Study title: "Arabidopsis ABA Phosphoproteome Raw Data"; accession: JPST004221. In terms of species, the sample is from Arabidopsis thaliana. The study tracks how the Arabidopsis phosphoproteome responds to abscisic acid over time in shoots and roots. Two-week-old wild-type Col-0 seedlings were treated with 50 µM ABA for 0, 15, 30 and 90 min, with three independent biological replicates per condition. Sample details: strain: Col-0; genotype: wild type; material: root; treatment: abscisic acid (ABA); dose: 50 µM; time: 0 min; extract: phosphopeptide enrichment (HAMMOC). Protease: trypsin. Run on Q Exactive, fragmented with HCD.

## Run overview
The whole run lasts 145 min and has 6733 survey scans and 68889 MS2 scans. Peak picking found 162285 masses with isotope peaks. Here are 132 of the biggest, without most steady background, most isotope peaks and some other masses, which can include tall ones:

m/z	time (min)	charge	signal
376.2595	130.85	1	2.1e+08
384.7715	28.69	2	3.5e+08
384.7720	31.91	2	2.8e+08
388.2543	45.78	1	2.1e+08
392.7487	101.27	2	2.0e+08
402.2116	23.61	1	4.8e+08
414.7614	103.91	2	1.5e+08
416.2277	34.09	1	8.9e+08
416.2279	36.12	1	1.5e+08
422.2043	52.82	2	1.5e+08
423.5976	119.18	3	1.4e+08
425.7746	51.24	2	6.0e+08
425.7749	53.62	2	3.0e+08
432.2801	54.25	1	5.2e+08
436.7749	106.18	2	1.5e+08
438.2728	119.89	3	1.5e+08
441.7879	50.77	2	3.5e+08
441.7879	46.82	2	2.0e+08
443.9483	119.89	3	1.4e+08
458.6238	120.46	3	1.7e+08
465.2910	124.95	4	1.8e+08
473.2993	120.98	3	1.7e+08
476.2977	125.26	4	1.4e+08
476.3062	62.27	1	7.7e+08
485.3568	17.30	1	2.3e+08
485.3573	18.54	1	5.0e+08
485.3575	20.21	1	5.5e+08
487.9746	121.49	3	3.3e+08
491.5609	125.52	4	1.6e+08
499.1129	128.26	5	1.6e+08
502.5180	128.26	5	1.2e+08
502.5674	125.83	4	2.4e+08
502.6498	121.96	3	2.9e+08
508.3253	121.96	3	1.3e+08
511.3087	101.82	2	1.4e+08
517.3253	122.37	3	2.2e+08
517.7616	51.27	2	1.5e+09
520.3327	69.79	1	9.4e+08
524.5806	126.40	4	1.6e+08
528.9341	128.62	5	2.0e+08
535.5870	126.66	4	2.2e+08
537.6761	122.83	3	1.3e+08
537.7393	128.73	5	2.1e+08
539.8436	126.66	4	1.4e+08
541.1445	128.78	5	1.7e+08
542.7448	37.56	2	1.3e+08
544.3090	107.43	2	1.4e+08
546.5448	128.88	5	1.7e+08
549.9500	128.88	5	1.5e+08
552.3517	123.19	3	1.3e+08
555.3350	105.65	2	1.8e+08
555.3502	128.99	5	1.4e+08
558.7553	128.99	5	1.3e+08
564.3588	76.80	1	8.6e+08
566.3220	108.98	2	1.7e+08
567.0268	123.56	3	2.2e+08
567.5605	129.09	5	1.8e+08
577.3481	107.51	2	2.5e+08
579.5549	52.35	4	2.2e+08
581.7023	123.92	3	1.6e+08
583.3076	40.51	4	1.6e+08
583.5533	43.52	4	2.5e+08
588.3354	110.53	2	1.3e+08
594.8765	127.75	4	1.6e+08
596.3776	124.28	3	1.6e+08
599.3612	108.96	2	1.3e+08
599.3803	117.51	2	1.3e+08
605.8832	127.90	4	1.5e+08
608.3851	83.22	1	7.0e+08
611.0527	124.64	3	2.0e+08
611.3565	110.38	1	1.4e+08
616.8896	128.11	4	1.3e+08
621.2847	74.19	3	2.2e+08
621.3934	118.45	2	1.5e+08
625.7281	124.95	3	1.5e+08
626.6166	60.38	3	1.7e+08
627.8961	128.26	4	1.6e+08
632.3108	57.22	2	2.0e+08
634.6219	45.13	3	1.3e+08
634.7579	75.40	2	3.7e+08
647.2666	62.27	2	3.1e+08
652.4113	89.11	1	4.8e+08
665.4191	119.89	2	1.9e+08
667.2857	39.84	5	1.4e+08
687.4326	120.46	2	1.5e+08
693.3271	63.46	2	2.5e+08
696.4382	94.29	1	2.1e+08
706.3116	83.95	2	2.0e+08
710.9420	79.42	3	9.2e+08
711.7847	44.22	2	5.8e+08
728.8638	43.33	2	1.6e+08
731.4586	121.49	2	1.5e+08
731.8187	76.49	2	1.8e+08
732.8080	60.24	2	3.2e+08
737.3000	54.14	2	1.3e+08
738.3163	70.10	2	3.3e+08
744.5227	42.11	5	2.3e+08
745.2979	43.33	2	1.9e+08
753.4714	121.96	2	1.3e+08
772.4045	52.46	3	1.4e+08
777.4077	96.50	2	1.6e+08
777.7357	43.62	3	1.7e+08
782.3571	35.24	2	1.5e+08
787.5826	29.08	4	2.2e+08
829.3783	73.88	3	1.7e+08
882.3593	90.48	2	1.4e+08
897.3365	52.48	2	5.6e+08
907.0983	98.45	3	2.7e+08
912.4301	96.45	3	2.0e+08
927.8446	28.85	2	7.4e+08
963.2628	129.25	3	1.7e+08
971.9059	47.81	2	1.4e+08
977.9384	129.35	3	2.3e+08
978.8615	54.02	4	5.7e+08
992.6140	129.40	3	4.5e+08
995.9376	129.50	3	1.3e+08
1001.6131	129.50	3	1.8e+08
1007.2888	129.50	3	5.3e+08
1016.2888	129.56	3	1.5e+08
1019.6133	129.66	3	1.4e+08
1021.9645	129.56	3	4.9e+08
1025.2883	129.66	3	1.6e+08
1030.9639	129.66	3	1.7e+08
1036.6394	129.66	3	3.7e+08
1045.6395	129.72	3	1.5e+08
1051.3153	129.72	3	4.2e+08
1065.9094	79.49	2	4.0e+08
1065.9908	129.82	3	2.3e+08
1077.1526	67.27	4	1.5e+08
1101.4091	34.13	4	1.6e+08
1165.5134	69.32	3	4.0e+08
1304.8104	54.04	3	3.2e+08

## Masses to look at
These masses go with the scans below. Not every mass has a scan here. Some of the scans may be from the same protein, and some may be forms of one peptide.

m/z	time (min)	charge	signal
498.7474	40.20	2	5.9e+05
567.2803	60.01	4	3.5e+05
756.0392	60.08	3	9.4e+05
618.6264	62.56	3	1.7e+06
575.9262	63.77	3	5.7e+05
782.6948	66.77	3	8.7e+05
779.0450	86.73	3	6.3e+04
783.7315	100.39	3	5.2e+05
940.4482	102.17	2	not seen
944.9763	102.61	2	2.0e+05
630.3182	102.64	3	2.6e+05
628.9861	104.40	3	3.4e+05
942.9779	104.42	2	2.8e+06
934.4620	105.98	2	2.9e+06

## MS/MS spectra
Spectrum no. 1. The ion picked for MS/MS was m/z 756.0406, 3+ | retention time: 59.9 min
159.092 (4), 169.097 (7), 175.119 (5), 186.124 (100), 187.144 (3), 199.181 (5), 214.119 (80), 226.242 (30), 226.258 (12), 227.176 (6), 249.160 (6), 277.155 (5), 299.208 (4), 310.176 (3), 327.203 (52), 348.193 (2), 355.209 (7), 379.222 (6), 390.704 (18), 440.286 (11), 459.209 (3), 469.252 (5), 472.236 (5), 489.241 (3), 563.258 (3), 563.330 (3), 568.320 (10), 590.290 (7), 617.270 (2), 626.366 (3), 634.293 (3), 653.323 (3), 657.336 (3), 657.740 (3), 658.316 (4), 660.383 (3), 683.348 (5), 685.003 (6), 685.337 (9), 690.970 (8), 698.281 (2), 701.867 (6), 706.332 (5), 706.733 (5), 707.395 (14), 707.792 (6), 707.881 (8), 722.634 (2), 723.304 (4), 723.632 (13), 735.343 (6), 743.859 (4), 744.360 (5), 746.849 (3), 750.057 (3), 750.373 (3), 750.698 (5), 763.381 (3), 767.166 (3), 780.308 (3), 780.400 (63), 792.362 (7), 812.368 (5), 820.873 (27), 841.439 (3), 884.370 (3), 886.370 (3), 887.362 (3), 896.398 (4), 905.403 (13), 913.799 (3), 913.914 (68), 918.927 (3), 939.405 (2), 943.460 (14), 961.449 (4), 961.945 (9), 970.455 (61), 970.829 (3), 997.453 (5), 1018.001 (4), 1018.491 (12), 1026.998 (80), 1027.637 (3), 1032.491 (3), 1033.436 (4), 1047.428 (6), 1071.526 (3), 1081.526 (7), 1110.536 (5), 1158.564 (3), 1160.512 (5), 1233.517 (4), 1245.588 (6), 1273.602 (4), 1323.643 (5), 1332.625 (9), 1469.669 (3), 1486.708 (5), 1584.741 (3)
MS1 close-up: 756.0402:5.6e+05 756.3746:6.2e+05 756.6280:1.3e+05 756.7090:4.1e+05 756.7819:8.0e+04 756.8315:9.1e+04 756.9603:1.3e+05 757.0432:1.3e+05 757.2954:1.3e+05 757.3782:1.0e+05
Peptide: NVIIWGNHSSSQYPDVNHAK (near certain, 99%)
Source protein: Malate dehydrogenase 1, cytoplasmic (MDH1, P93819)
Fragment annotation:
mz,ion
159.092,immonium W
186.124,a2
199.181,internal II-CO
214.119,b2
227.176,internal II
299.208,a3
310.176,b3-NH3
327.203,b3
355.209,y3
390.704,y7++
440.286,b4
469.252,y4
472.236,y8++
563.258,internal PDVNH
568.320,y5
626.366,b5
634.293,internal PDVNHA
653.323,b12-H2O++
683.348,y6
685.003,y18+++
685.337,y18+++ M+1
735.343,y13++
743.859,b13++
744.360,b13++ M+1
763.381,y7-NH3
780.400,y7
792.362,y14++
812.368,y15-NH3++
820.873,y15++
905.403,y16-NH3++
913.914,y16++
943.460,y8
961.449,y17-H2O++
961.945,y17-NH3++
970.455,y17++
1018.001,y18-H2O++
1018.491,y18-NH3++
1026.998,y18++
1071.526,y9
1158.564,y10
1245.588,y11
1323.643,b12
1332.625,y12
1469.669,y13
1486.708,b13

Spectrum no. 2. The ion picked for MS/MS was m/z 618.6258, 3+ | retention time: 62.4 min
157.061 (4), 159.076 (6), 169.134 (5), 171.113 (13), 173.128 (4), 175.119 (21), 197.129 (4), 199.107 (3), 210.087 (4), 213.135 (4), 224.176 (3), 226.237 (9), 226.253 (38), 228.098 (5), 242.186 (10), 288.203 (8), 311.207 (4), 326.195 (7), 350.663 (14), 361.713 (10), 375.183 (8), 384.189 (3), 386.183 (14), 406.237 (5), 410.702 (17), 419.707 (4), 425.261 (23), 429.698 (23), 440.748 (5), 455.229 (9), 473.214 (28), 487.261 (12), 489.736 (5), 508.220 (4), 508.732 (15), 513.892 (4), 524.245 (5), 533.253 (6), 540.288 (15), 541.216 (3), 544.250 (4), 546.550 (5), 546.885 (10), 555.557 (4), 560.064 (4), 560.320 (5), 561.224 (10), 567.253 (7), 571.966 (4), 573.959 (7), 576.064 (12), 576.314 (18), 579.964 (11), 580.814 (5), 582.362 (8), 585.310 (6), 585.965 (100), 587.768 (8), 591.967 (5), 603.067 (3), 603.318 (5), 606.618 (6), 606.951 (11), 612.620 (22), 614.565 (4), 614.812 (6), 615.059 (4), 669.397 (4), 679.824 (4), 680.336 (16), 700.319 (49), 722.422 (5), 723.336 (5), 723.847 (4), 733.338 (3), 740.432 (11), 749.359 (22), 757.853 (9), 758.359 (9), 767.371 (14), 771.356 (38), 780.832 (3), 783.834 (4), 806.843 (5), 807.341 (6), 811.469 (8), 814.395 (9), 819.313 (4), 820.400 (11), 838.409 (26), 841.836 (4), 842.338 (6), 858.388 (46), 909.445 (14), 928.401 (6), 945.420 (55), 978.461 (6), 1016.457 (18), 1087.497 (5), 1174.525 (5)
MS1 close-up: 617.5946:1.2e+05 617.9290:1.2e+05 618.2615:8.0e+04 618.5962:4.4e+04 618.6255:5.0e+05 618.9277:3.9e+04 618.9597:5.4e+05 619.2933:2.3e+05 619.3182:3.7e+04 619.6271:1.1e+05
Peptide: KLS(+79.97)SALSAASSAC(+57.02)DHIR (very likely, 85%); or KLSS(+79.97)ALSAASSAC(+57.02)DHIR (long shot, 10%)
Source protein: Malate dehydrogenase 1, cytoplasmic (MDH1, P93819) (or a close relative)
Fragment annotation (top candidate):
mz,ion
159.076,internal SA
175.119,y1
213.135,y3++
224.176,b2-H2O
242.186,b2
288.203,y2
311.207,b3-H3PO4
350.663,y5++
375.183,b7-H2O++
384.189,b7++
386.183,y6++
406.237,b9-H3PO4++
410.702,b8-H2O++
419.707,b8++
425.261,y3
429.698,y7++
455.229,b9++
473.214,y8++
489.736,b10-H2O++
508.732,y9++
533.253,b11-H2O++
540.288,y4
544.250,y10++
567.253,b5
582.362,b6-H3PO4
585.965,precursor-H3PO4+++
587.768,y11++
612.620,precursor-H2O+++
669.397,b7-H3PO4
679.824,y13++
680.336,b6
700.319,y5
723.336,y14++
740.432,b8-H3PO4
749.359,b7-H2O
757.853,y15-H3PO4++
758.359,y15-H3PO4++ M+1
767.371,b7
771.356,y6
783.834,b15++
806.843,y15++
807.341,y15++ M+1
811.469,b9-H3PO4
814.395,y16-H3PO4++
820.400,b8-H2O
838.409,b8
858.388,y7
909.445,b9
928.401,y8-NH3
945.420,y8
978.461,b10-H2O
1016.457,y9
1087.497,y10
1174.525,y11

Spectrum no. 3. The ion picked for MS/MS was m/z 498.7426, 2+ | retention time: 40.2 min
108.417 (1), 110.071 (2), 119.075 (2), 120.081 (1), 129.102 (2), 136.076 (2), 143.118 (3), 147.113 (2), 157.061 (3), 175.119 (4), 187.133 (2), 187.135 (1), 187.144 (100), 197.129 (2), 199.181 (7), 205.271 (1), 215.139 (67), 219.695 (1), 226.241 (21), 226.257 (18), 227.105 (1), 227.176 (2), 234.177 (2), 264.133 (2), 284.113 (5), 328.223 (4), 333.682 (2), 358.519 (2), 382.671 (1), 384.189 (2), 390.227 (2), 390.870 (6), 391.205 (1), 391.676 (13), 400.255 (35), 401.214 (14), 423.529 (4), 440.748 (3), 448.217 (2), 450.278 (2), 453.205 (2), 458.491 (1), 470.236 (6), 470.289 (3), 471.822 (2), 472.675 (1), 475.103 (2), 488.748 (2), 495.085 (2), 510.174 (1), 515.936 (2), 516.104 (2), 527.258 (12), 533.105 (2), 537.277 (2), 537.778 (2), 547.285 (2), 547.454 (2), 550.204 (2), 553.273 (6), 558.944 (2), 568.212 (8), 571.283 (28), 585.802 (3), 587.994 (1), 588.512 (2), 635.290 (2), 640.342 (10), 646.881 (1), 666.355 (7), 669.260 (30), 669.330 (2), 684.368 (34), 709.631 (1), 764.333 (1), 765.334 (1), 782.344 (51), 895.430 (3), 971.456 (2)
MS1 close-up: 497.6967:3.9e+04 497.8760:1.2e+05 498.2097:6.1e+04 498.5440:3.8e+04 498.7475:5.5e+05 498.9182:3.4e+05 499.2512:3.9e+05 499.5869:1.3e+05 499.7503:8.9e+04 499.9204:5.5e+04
Peptide: TLITS(+79.97)PER (near certain, 99%)
Source protein: Myosin-15 (XI-I, Q0WPU1)
Fragment annotation:
mz,ion
175.119,y1
187.144,a2
197.129,b2-H2O
199.181,internal LI-CO
215.139,b2
227.176,internal LI
328.223,b3
382.671,y6-H2O++
384.189,y3-NH3
391.676,y6++
401.214,y3
448.217,y7++
470.236,y4-H3PO4
550.204,y4-H2O
568.212,y4
571.283,y5-H3PO4
669.260,y5
684.368,y6-H3PO4
764.333,y6-H2O
782.344,y6
895.430,y7

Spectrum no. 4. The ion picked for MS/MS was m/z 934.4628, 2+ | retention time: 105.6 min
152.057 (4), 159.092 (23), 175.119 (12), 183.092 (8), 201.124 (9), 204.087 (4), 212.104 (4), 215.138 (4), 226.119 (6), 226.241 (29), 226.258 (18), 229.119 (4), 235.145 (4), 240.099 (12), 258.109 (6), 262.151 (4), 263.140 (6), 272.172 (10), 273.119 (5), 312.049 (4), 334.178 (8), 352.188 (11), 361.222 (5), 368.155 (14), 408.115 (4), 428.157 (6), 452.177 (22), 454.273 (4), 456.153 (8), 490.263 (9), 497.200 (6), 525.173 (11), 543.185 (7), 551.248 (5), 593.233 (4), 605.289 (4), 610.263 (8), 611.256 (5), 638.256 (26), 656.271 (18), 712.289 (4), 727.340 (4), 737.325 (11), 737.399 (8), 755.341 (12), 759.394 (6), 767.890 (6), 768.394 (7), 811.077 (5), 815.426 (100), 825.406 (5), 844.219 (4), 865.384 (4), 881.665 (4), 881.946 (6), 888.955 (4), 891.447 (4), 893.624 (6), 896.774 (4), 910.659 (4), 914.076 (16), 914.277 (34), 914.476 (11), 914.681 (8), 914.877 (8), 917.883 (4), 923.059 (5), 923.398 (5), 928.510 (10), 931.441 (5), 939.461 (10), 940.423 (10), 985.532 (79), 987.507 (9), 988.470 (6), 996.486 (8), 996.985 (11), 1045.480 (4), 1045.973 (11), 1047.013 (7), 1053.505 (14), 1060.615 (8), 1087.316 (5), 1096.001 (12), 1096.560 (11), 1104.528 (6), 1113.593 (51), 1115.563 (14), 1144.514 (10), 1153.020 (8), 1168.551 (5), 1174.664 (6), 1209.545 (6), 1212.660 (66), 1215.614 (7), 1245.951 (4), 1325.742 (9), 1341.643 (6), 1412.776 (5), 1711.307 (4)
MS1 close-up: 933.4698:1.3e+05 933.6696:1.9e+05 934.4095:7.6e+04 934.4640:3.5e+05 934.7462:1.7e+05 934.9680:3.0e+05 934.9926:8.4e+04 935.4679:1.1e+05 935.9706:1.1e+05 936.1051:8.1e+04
Peptide: N(-17.03)GDWSIVQGLPIDEVSR (likely, 70%)
Source protein: Malate dehydrogenase 1, cytoplasmic (MDH1, P93819), if the peptide is right
Fragment annotation:
mz,ion
159.092,immonium W
175.119,y1
201.124,internal SI
229.119,internal ID
262.151,y2
361.222,y3
428.157,a4
456.153,b4
490.263,y4
525.173,b5-H2O
543.185,b5
605.289,y5
638.256,b6-H2O
656.271,b6
727.340,a7
737.325,b7-H2O
755.341,b7
815.426,y7
865.384,b8-H2O
923.398,b9-NH3
928.510,y8
940.423,b9
985.532,y9
1053.505,b10
1096.560,y10-NH3
1113.593,y10
1212.660,y11
1325.742,y12
1412.776,y13

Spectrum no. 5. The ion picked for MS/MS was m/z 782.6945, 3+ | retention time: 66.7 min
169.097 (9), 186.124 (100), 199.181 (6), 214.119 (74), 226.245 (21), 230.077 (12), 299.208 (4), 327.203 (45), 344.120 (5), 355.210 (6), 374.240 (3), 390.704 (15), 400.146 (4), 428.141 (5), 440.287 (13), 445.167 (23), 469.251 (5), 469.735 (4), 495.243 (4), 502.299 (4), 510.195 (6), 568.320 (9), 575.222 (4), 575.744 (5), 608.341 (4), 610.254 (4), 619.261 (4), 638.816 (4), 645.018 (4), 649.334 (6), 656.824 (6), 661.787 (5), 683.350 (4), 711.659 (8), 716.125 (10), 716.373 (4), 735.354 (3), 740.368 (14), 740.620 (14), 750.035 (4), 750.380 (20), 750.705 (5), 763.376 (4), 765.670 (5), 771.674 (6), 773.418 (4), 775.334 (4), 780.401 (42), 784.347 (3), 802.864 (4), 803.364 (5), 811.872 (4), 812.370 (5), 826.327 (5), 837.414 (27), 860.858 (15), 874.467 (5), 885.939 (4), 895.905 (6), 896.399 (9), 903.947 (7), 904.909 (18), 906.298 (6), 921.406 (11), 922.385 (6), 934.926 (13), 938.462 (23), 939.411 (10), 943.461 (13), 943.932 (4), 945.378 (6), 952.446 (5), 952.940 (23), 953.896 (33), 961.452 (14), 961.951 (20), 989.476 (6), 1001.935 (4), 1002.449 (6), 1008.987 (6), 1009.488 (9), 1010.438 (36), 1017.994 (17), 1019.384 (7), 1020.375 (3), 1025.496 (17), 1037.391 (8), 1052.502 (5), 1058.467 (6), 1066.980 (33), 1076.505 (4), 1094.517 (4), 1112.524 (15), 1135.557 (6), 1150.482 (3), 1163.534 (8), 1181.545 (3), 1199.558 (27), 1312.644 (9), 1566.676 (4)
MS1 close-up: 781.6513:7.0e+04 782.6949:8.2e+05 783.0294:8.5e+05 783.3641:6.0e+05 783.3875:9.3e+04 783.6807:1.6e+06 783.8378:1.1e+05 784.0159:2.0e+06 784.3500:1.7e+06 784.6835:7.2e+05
Peptide: NVIIWGNHS(+79.97)SSQYPDVNHAK (toss-up, 40%); or NVIIWGNHSS(+79.97)SQYPDVNHAK (long shot, 35%); or NVIIWGNHSSS(+79.97)QYPDVNHAK (long shot, 25%)
Source protein: Malate dehydrogenase 1, cytoplasmic (MDH1, P93819)
Fragment annotation (top candidate):
mz,ion
186.124,a2
214.119,b2
299.208,a3
327.203,b3
355.210,y3
390.704,y7++
440.287,b4
469.251,y4
568.320,y5
683.350,y6
711.659,y18+++
750.035,precursor-H3PO4+++
763.376,y7-NH3
780.401,y7
811.872,y15-H3PO4++
812.370,y15-H3PO4++ M+1
860.858,y15++
904.909,y16-H3PO4++
939.411,b16++
943.461,y8
945.378,y16-NH3++
953.896,y16++
961.452,y17-H3PO4++
961.951,y17-H3PO4++ M+1
1001.935,y17-NH3++
1010.438,y17++
1017.994,y18-H3PO4++
1058.467,y18-NH3++
1066.980,y18++
1566.676,b13

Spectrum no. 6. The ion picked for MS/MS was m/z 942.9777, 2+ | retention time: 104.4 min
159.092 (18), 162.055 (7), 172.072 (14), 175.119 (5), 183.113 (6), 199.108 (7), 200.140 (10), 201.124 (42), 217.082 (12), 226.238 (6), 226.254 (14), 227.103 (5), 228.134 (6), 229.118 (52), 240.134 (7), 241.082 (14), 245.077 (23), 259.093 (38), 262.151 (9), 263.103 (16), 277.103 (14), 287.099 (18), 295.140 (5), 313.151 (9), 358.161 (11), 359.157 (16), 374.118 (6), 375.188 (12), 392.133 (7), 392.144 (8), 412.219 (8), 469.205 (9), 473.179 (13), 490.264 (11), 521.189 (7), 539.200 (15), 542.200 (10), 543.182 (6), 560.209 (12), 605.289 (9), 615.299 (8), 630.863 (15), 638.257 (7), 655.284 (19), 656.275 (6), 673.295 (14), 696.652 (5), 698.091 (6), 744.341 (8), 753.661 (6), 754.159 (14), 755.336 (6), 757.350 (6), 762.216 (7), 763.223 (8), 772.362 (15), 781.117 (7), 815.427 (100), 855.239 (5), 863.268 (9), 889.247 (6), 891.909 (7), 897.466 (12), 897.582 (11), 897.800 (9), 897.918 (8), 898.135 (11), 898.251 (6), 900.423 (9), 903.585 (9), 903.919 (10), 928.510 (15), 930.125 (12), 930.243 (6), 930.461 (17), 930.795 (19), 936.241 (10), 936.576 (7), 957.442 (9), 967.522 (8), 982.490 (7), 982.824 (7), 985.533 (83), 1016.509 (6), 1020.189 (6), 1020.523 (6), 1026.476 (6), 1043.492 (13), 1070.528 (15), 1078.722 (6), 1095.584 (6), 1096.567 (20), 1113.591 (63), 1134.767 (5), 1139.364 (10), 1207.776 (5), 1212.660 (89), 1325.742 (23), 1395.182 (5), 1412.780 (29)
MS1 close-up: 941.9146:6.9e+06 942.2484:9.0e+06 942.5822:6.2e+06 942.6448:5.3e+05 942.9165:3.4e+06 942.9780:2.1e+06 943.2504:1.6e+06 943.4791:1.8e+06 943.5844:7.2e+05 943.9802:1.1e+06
Peptide: NGDWSIVQGLPIDEVSR (near certain, 99%)
Source protein: Malate dehydrogenase 1, cytoplasmic (MDH1, P93819)
Fragment annotation:
mz,ion
159.092,immonium W
172.072,b2
175.119,y1
183.113,internal SI-H2O
200.140,internal VQ-CO
201.124,internal SI
217.082,internal DE-CO
228.134,internal VQ
229.118,internal ID
245.077,internal DE
262.151,y2
287.099,b3
358.161,internal IDE
473.179,b4
490.264,y4
542.200,b5-H2O
543.182,b5-NH3
560.209,b5
605.289,y5
655.284,b6-H2O
673.295,b6
755.336,b7-NH3
772.362,b7
815.427,y7
900.423,b8
928.510,y8
957.442,b9
967.522,y9-H2O
985.533,y9
1070.528,b10
1095.584,y10-H2O
1096.567,y10-NH3
1113.591,y10
1212.660,y11
1325.742,y12
1412.780,y13

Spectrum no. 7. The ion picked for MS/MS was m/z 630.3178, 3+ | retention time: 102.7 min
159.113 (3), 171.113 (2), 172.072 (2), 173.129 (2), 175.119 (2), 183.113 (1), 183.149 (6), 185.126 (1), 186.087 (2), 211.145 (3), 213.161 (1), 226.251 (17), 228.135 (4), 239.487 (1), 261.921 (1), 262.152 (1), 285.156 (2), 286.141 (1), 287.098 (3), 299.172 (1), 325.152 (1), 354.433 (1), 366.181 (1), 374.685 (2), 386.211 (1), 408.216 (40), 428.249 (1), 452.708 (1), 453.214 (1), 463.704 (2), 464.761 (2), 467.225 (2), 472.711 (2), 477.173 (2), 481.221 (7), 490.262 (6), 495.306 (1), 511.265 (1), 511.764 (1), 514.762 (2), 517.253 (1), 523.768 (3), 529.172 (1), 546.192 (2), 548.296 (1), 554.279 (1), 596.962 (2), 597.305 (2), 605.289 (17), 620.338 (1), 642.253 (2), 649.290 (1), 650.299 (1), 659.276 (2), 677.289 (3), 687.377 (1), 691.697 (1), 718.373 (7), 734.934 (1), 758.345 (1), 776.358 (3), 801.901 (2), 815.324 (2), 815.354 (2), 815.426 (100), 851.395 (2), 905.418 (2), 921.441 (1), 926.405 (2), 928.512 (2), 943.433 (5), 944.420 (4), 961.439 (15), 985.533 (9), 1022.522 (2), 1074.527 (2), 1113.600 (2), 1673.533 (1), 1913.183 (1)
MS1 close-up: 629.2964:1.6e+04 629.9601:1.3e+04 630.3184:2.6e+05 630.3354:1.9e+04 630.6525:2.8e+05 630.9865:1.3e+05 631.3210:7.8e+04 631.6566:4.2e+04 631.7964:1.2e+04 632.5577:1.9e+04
Relative to scan 6, the neutral mass is about 3.99 Da heavier. Shared peaks include scan 6's y1, y2, y4, y5, y7, y8, y9 and y10. Moved by the same mass: scan 6's b4 to 477.173, b6 to 677.289, b7 to 776.358, b9 to 961.439, b10 to 1074.527.
Peptide: NGDW(+3.99)SIVQGLPIDEVSR (very likely, 90%)
Source protein: Malate dehydrogenase 1, cytoplasmic (MDH1, P93819)
Fragment annotation:
mz,ion
171.113,internal GL
172.072,b2
175.119,y1
183.149,internal LP-CO
186.087,internal QG
211.145,internal LP
213.161,internal IV
228.135,internal VQ
262.152,y2
285.156,internal VQG
287.098,b3
299.172,internal QGL
408.216,y7++
428.249,internal SIVQ
464.761,y8++
477.173,b4
490.262,y4
546.192,b5-H2O
548.296,y10-H2O++
554.279,internal PIDEV
605.289,y5
649.290,a6
659.276,b6-H2O
677.289,b6
718.373,y6
758.345,b7-H2O
776.358,b7
815.426,y7
928.512,y8
943.433,b9-H2O
944.420,b9-NH3
961.439,b9
985.533,y9
1074.527,b10
1113.600,y10

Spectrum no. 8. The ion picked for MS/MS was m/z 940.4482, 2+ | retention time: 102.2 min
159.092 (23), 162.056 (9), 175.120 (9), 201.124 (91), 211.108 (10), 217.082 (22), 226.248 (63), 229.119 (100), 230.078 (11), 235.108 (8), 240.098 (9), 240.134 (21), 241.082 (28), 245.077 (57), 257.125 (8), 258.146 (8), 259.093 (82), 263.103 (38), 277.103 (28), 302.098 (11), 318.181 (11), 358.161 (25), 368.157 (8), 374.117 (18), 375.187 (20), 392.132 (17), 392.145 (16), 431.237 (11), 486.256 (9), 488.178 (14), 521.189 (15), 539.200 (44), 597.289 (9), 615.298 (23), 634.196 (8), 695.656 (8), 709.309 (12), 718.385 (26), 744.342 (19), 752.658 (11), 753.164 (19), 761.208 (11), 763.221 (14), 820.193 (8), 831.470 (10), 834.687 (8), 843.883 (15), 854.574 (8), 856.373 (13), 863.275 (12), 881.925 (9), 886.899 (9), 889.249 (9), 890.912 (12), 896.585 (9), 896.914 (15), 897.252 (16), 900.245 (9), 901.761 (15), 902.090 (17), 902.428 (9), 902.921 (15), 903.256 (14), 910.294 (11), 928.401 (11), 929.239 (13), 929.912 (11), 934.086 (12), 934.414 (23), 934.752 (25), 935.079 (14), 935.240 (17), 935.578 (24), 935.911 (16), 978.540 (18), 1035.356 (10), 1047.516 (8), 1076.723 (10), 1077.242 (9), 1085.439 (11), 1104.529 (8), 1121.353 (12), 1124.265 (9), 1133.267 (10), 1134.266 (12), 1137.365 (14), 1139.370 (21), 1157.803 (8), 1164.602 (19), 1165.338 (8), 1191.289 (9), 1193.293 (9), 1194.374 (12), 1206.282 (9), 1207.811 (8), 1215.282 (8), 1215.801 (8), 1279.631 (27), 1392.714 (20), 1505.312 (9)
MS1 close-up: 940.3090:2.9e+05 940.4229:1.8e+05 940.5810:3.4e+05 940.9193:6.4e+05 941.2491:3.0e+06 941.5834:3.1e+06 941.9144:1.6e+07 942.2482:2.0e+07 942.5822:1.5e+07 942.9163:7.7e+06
Peptide: DDAWLDGEFISTVQQR (very likely, 90%)
Source protein: Malate dehydrogenase 1, cytoplasmic (MDH1, P93819)
Fragment annotation:
mz,ion
159.092,immonium W
175.120,y1
302.098,b3
431.237,y3
488.178,b4
718.385,y6
831.470,y7
978.540,y8
1164.602,y10
1279.631,y11
1392.714,y12

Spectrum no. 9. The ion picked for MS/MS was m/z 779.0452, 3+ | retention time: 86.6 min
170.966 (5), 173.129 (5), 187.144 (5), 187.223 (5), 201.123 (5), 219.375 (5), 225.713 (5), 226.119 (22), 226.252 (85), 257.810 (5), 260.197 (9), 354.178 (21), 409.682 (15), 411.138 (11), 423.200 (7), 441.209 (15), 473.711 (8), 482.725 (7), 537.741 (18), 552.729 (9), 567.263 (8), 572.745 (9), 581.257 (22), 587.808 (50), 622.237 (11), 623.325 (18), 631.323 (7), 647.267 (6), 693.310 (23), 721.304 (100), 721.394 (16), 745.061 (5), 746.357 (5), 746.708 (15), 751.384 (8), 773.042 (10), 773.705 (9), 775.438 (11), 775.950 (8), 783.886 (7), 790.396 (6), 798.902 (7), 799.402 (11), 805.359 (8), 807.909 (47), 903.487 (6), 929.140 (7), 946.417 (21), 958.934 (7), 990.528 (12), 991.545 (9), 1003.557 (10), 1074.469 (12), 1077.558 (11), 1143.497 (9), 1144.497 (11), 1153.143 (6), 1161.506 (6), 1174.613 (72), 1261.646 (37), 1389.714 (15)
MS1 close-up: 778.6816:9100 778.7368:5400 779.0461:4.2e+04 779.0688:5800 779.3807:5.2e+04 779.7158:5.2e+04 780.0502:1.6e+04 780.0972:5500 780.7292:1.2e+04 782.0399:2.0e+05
Peptide: SRS(+79.97)PGGVPQQSPSSQWESILK (very likely, 85%); or S(+79.97)RSPGGVPQQSPSSQWESILK (long shot, 10%)
Source protein: Myosin-15 (XI-I, Q0WPU1)
Fragment annotation (top candidate):
mz,ion
173.129,internal SI-CO
187.144,y3++
201.123,internal SI
226.119,internal PQ
260.197,y2
354.178,internal PQQ
409.682,b8++
411.138,b3
441.209,internal PQQS
473.711,b9++
537.741,b10++
572.745,b11-NH3++
581.257,b11++
587.808,y10++
622.237,b6
623.325,b7-H3PO4
631.323,y11++
693.310,a7
721.304,b7
773.042,precursor-H2O+++
775.438,y6
798.902,y14-H2O++
799.402,y14-NH3++
807.909,y14++
903.487,y7
946.417,b9
990.528,y8
1074.469,b10
1077.558,y9
1143.497,b11-H2O
1144.497,b11-H2O M+1
1161.506,b11
1174.613,y10
1261.646,y11
1389.714,y12

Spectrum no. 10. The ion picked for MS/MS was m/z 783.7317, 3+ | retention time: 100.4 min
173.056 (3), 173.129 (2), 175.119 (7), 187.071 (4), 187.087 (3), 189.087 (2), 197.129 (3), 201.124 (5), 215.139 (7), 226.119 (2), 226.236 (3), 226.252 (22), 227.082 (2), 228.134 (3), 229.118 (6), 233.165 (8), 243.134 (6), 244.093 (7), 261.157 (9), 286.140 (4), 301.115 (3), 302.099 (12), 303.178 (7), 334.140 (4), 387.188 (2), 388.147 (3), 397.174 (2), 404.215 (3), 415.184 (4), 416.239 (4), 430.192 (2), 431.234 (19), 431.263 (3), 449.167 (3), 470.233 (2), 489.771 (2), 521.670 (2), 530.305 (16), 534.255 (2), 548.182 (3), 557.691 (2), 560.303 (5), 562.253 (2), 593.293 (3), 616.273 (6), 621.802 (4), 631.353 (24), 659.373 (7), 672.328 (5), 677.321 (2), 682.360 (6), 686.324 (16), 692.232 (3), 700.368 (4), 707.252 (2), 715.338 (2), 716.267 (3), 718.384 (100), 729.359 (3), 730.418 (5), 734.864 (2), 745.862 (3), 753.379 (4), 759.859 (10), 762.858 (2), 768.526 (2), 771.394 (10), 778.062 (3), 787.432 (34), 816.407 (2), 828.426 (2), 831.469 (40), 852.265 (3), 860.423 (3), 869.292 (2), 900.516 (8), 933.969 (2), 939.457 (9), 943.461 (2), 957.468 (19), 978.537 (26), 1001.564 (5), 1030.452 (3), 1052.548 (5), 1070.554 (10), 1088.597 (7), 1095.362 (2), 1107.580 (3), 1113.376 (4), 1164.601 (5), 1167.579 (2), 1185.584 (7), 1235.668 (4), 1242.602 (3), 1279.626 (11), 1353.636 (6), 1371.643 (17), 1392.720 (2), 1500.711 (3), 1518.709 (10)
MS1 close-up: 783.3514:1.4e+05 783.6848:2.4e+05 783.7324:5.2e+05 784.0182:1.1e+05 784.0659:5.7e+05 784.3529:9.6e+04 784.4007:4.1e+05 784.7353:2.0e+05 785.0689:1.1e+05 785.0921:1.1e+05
Compared with scan 8, this peptide measures about 469.29 Da heavier. The peaks in common include scan 8's y1, y3, y6, y7, y8, y10, y11 and y12. Shifted by that mass: that scan's b3 to 771.394 (b7 here), b4 to 957.468 (b8 here).
Peptide: ELVKDDAWLDGEFISTVQQR (near certain, 99%)
Source protein: Malate dehydrogenase 1, cytoplasmic (MDH1, P93819)
Fragment annotation:
mz,ion
173.056,internal DG
173.129,internal IS-CO
175.119,y1
187.071,internal DA
189.087,internal ST
201.124,internal IS
215.139,a2
228.134,internal VQ
229.118,internal LD
233.165,internal FI-CO
243.134,b2
261.157,internal FI
286.140,internal LDG
302.099,internal DDA
303.178,y2
334.140,internal GEF
415.184,internal LDGE
416.239,y7++
430.192,internal KDDA
431.234,y3
449.167,internal DGEF
470.233,b8-H2O++
489.771,y8++
530.305,y4
593.293,b10++
621.802,b11++
631.353,y5
677.321,b12-H2O++
686.324,b12++
700.368,y6-H2O
718.384,y6
753.379,b7-H2O
759.859,b13++
771.394,b7
816.407,b14++
831.469,y7
939.457,b8-H2O
957.468,b8
978.537,y8
1052.548,b9-H2O
1070.554,b9
1107.580,y9
1164.601,y10
1167.579,b10-H2O
1185.584,b10
1242.602,b11
1279.626,y11
1353.636,b12-H2O
1371.643,b12
1392.720,y12
1500.711,b13-H2O
1518.709,b13

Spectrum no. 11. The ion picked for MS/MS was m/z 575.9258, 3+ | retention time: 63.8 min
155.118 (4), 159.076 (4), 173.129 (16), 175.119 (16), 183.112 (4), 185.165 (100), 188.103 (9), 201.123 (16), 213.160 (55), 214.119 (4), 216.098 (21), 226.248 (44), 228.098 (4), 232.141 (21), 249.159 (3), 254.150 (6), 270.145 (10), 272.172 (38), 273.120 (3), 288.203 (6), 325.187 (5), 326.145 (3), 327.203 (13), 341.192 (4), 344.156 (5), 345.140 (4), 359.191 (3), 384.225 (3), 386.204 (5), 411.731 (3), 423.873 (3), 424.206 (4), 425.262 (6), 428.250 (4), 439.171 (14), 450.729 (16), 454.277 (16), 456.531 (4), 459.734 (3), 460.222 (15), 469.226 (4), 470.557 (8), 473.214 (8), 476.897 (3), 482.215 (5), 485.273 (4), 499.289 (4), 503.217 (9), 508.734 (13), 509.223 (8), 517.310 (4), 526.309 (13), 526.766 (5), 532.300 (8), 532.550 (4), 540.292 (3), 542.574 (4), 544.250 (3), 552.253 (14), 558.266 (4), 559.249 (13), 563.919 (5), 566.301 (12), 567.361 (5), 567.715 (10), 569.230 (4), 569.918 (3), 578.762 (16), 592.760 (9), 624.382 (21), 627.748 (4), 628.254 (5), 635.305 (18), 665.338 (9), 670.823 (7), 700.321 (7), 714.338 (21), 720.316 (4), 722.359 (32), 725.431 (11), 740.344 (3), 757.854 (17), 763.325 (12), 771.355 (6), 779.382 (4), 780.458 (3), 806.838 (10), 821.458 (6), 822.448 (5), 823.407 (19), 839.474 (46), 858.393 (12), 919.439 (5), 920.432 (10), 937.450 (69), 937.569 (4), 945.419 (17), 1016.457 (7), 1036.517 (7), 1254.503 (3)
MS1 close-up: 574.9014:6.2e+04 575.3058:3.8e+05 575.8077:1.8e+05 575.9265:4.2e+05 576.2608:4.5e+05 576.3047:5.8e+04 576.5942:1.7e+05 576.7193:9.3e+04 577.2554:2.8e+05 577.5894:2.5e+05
Against scan 2, this peptide measures about 128.10 Da lighter. The peaks in common include scan 2's y6, y7, y8, y8++, y9, y9++, y10++ and y15++.
Peptide: LSSALS(+79.97)AASSAC(+57.02)DHIR (near certain, 99%)
Source protein: Malate dehydrogenase 1, cytoplasmic (MDH1, P93819) (or a close relative)
Fragment annotation:
mz,ion
173.129,a2
175.119,y1
183.112,b2-H2O
201.123,b2
270.145,b3-H2O
288.203,y2
359.191,b4
425.262,y3
473.214,y8++
508.734,y9++
509.223,y14+++
540.292,y4
544.250,y10++
569.918,precursor-H2O+++
578.762,y11-H3PO4++
627.748,y11++
628.254,y11++ M+1
635.305,y12-H3PO4++
670.823,y13-H3PO4++
700.321,y5
714.338,y14-H3PO4++
757.854,y15-H3PO4++
763.325,y14++
771.355,y6
806.838,y15++
858.393,y7
945.419,y8
1016.457,y9
1254.503,y11

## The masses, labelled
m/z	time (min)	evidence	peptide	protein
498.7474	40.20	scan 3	TLITS(+79.97)PER	XI-I
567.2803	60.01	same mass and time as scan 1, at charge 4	NVIIWGNHSSSQYPDVNHAK	MDH1
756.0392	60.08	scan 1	NVIIWGNHSSSQYPDVNHAK	MDH1
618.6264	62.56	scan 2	KLS(+79.97)SALSAASSAC(+57.02)DHIR (site uncertain)	MDH1 (or a close relative)
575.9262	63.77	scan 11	LSSALS(+79.97)AASSAC(+57.02)DHIR	MDH1 (or a close relative)
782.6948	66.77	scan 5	NVIIWGNHS(+79.97)SSQYPDVNHAK (site uncertain)	MDH1
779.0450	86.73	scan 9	SRS(+79.97)PGGVPQQSPSSQWESILK (site uncertain)	XI-I
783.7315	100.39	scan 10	ELVKDDAWLDGEFISTVQQR	MDH1
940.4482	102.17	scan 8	DDAWLDGEFISTVQQR	MDH1
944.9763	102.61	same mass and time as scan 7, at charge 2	NGDW(+3.99)SIVQGLPIDEVSR	MDH1
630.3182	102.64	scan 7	NGDW(+3.99)SIVQGLPIDEVSR	MDH1
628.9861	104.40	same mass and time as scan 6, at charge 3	NGDWSIVQGLPIDEVSR	MDH1
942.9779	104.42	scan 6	NGDWSIVQGLPIDEVSR	MDH1
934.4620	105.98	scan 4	N(-17.03)GDWSIVQGLPIDEVSR (uncertain)	MDH1, if the peptide is right

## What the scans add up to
- Scans 1, 2, 5, 6, 7, 8, 10 and 11: 6 peptides of Malate dehydrogenase 1, cytoplasmic (MDH1, P93819). These scans cover residues 181-200, 212-231, 240-256 and 294-310 of its 332 residues. 2 of the peptides could also come from a close relative. Scan 4 may belong here too.
- Scans 3 and 9: 2 peptides of Myosin-15 (XI-I, Q0WPU1). These scans cover residues 1057-1064 and 1290-1310 of its 1522 residues.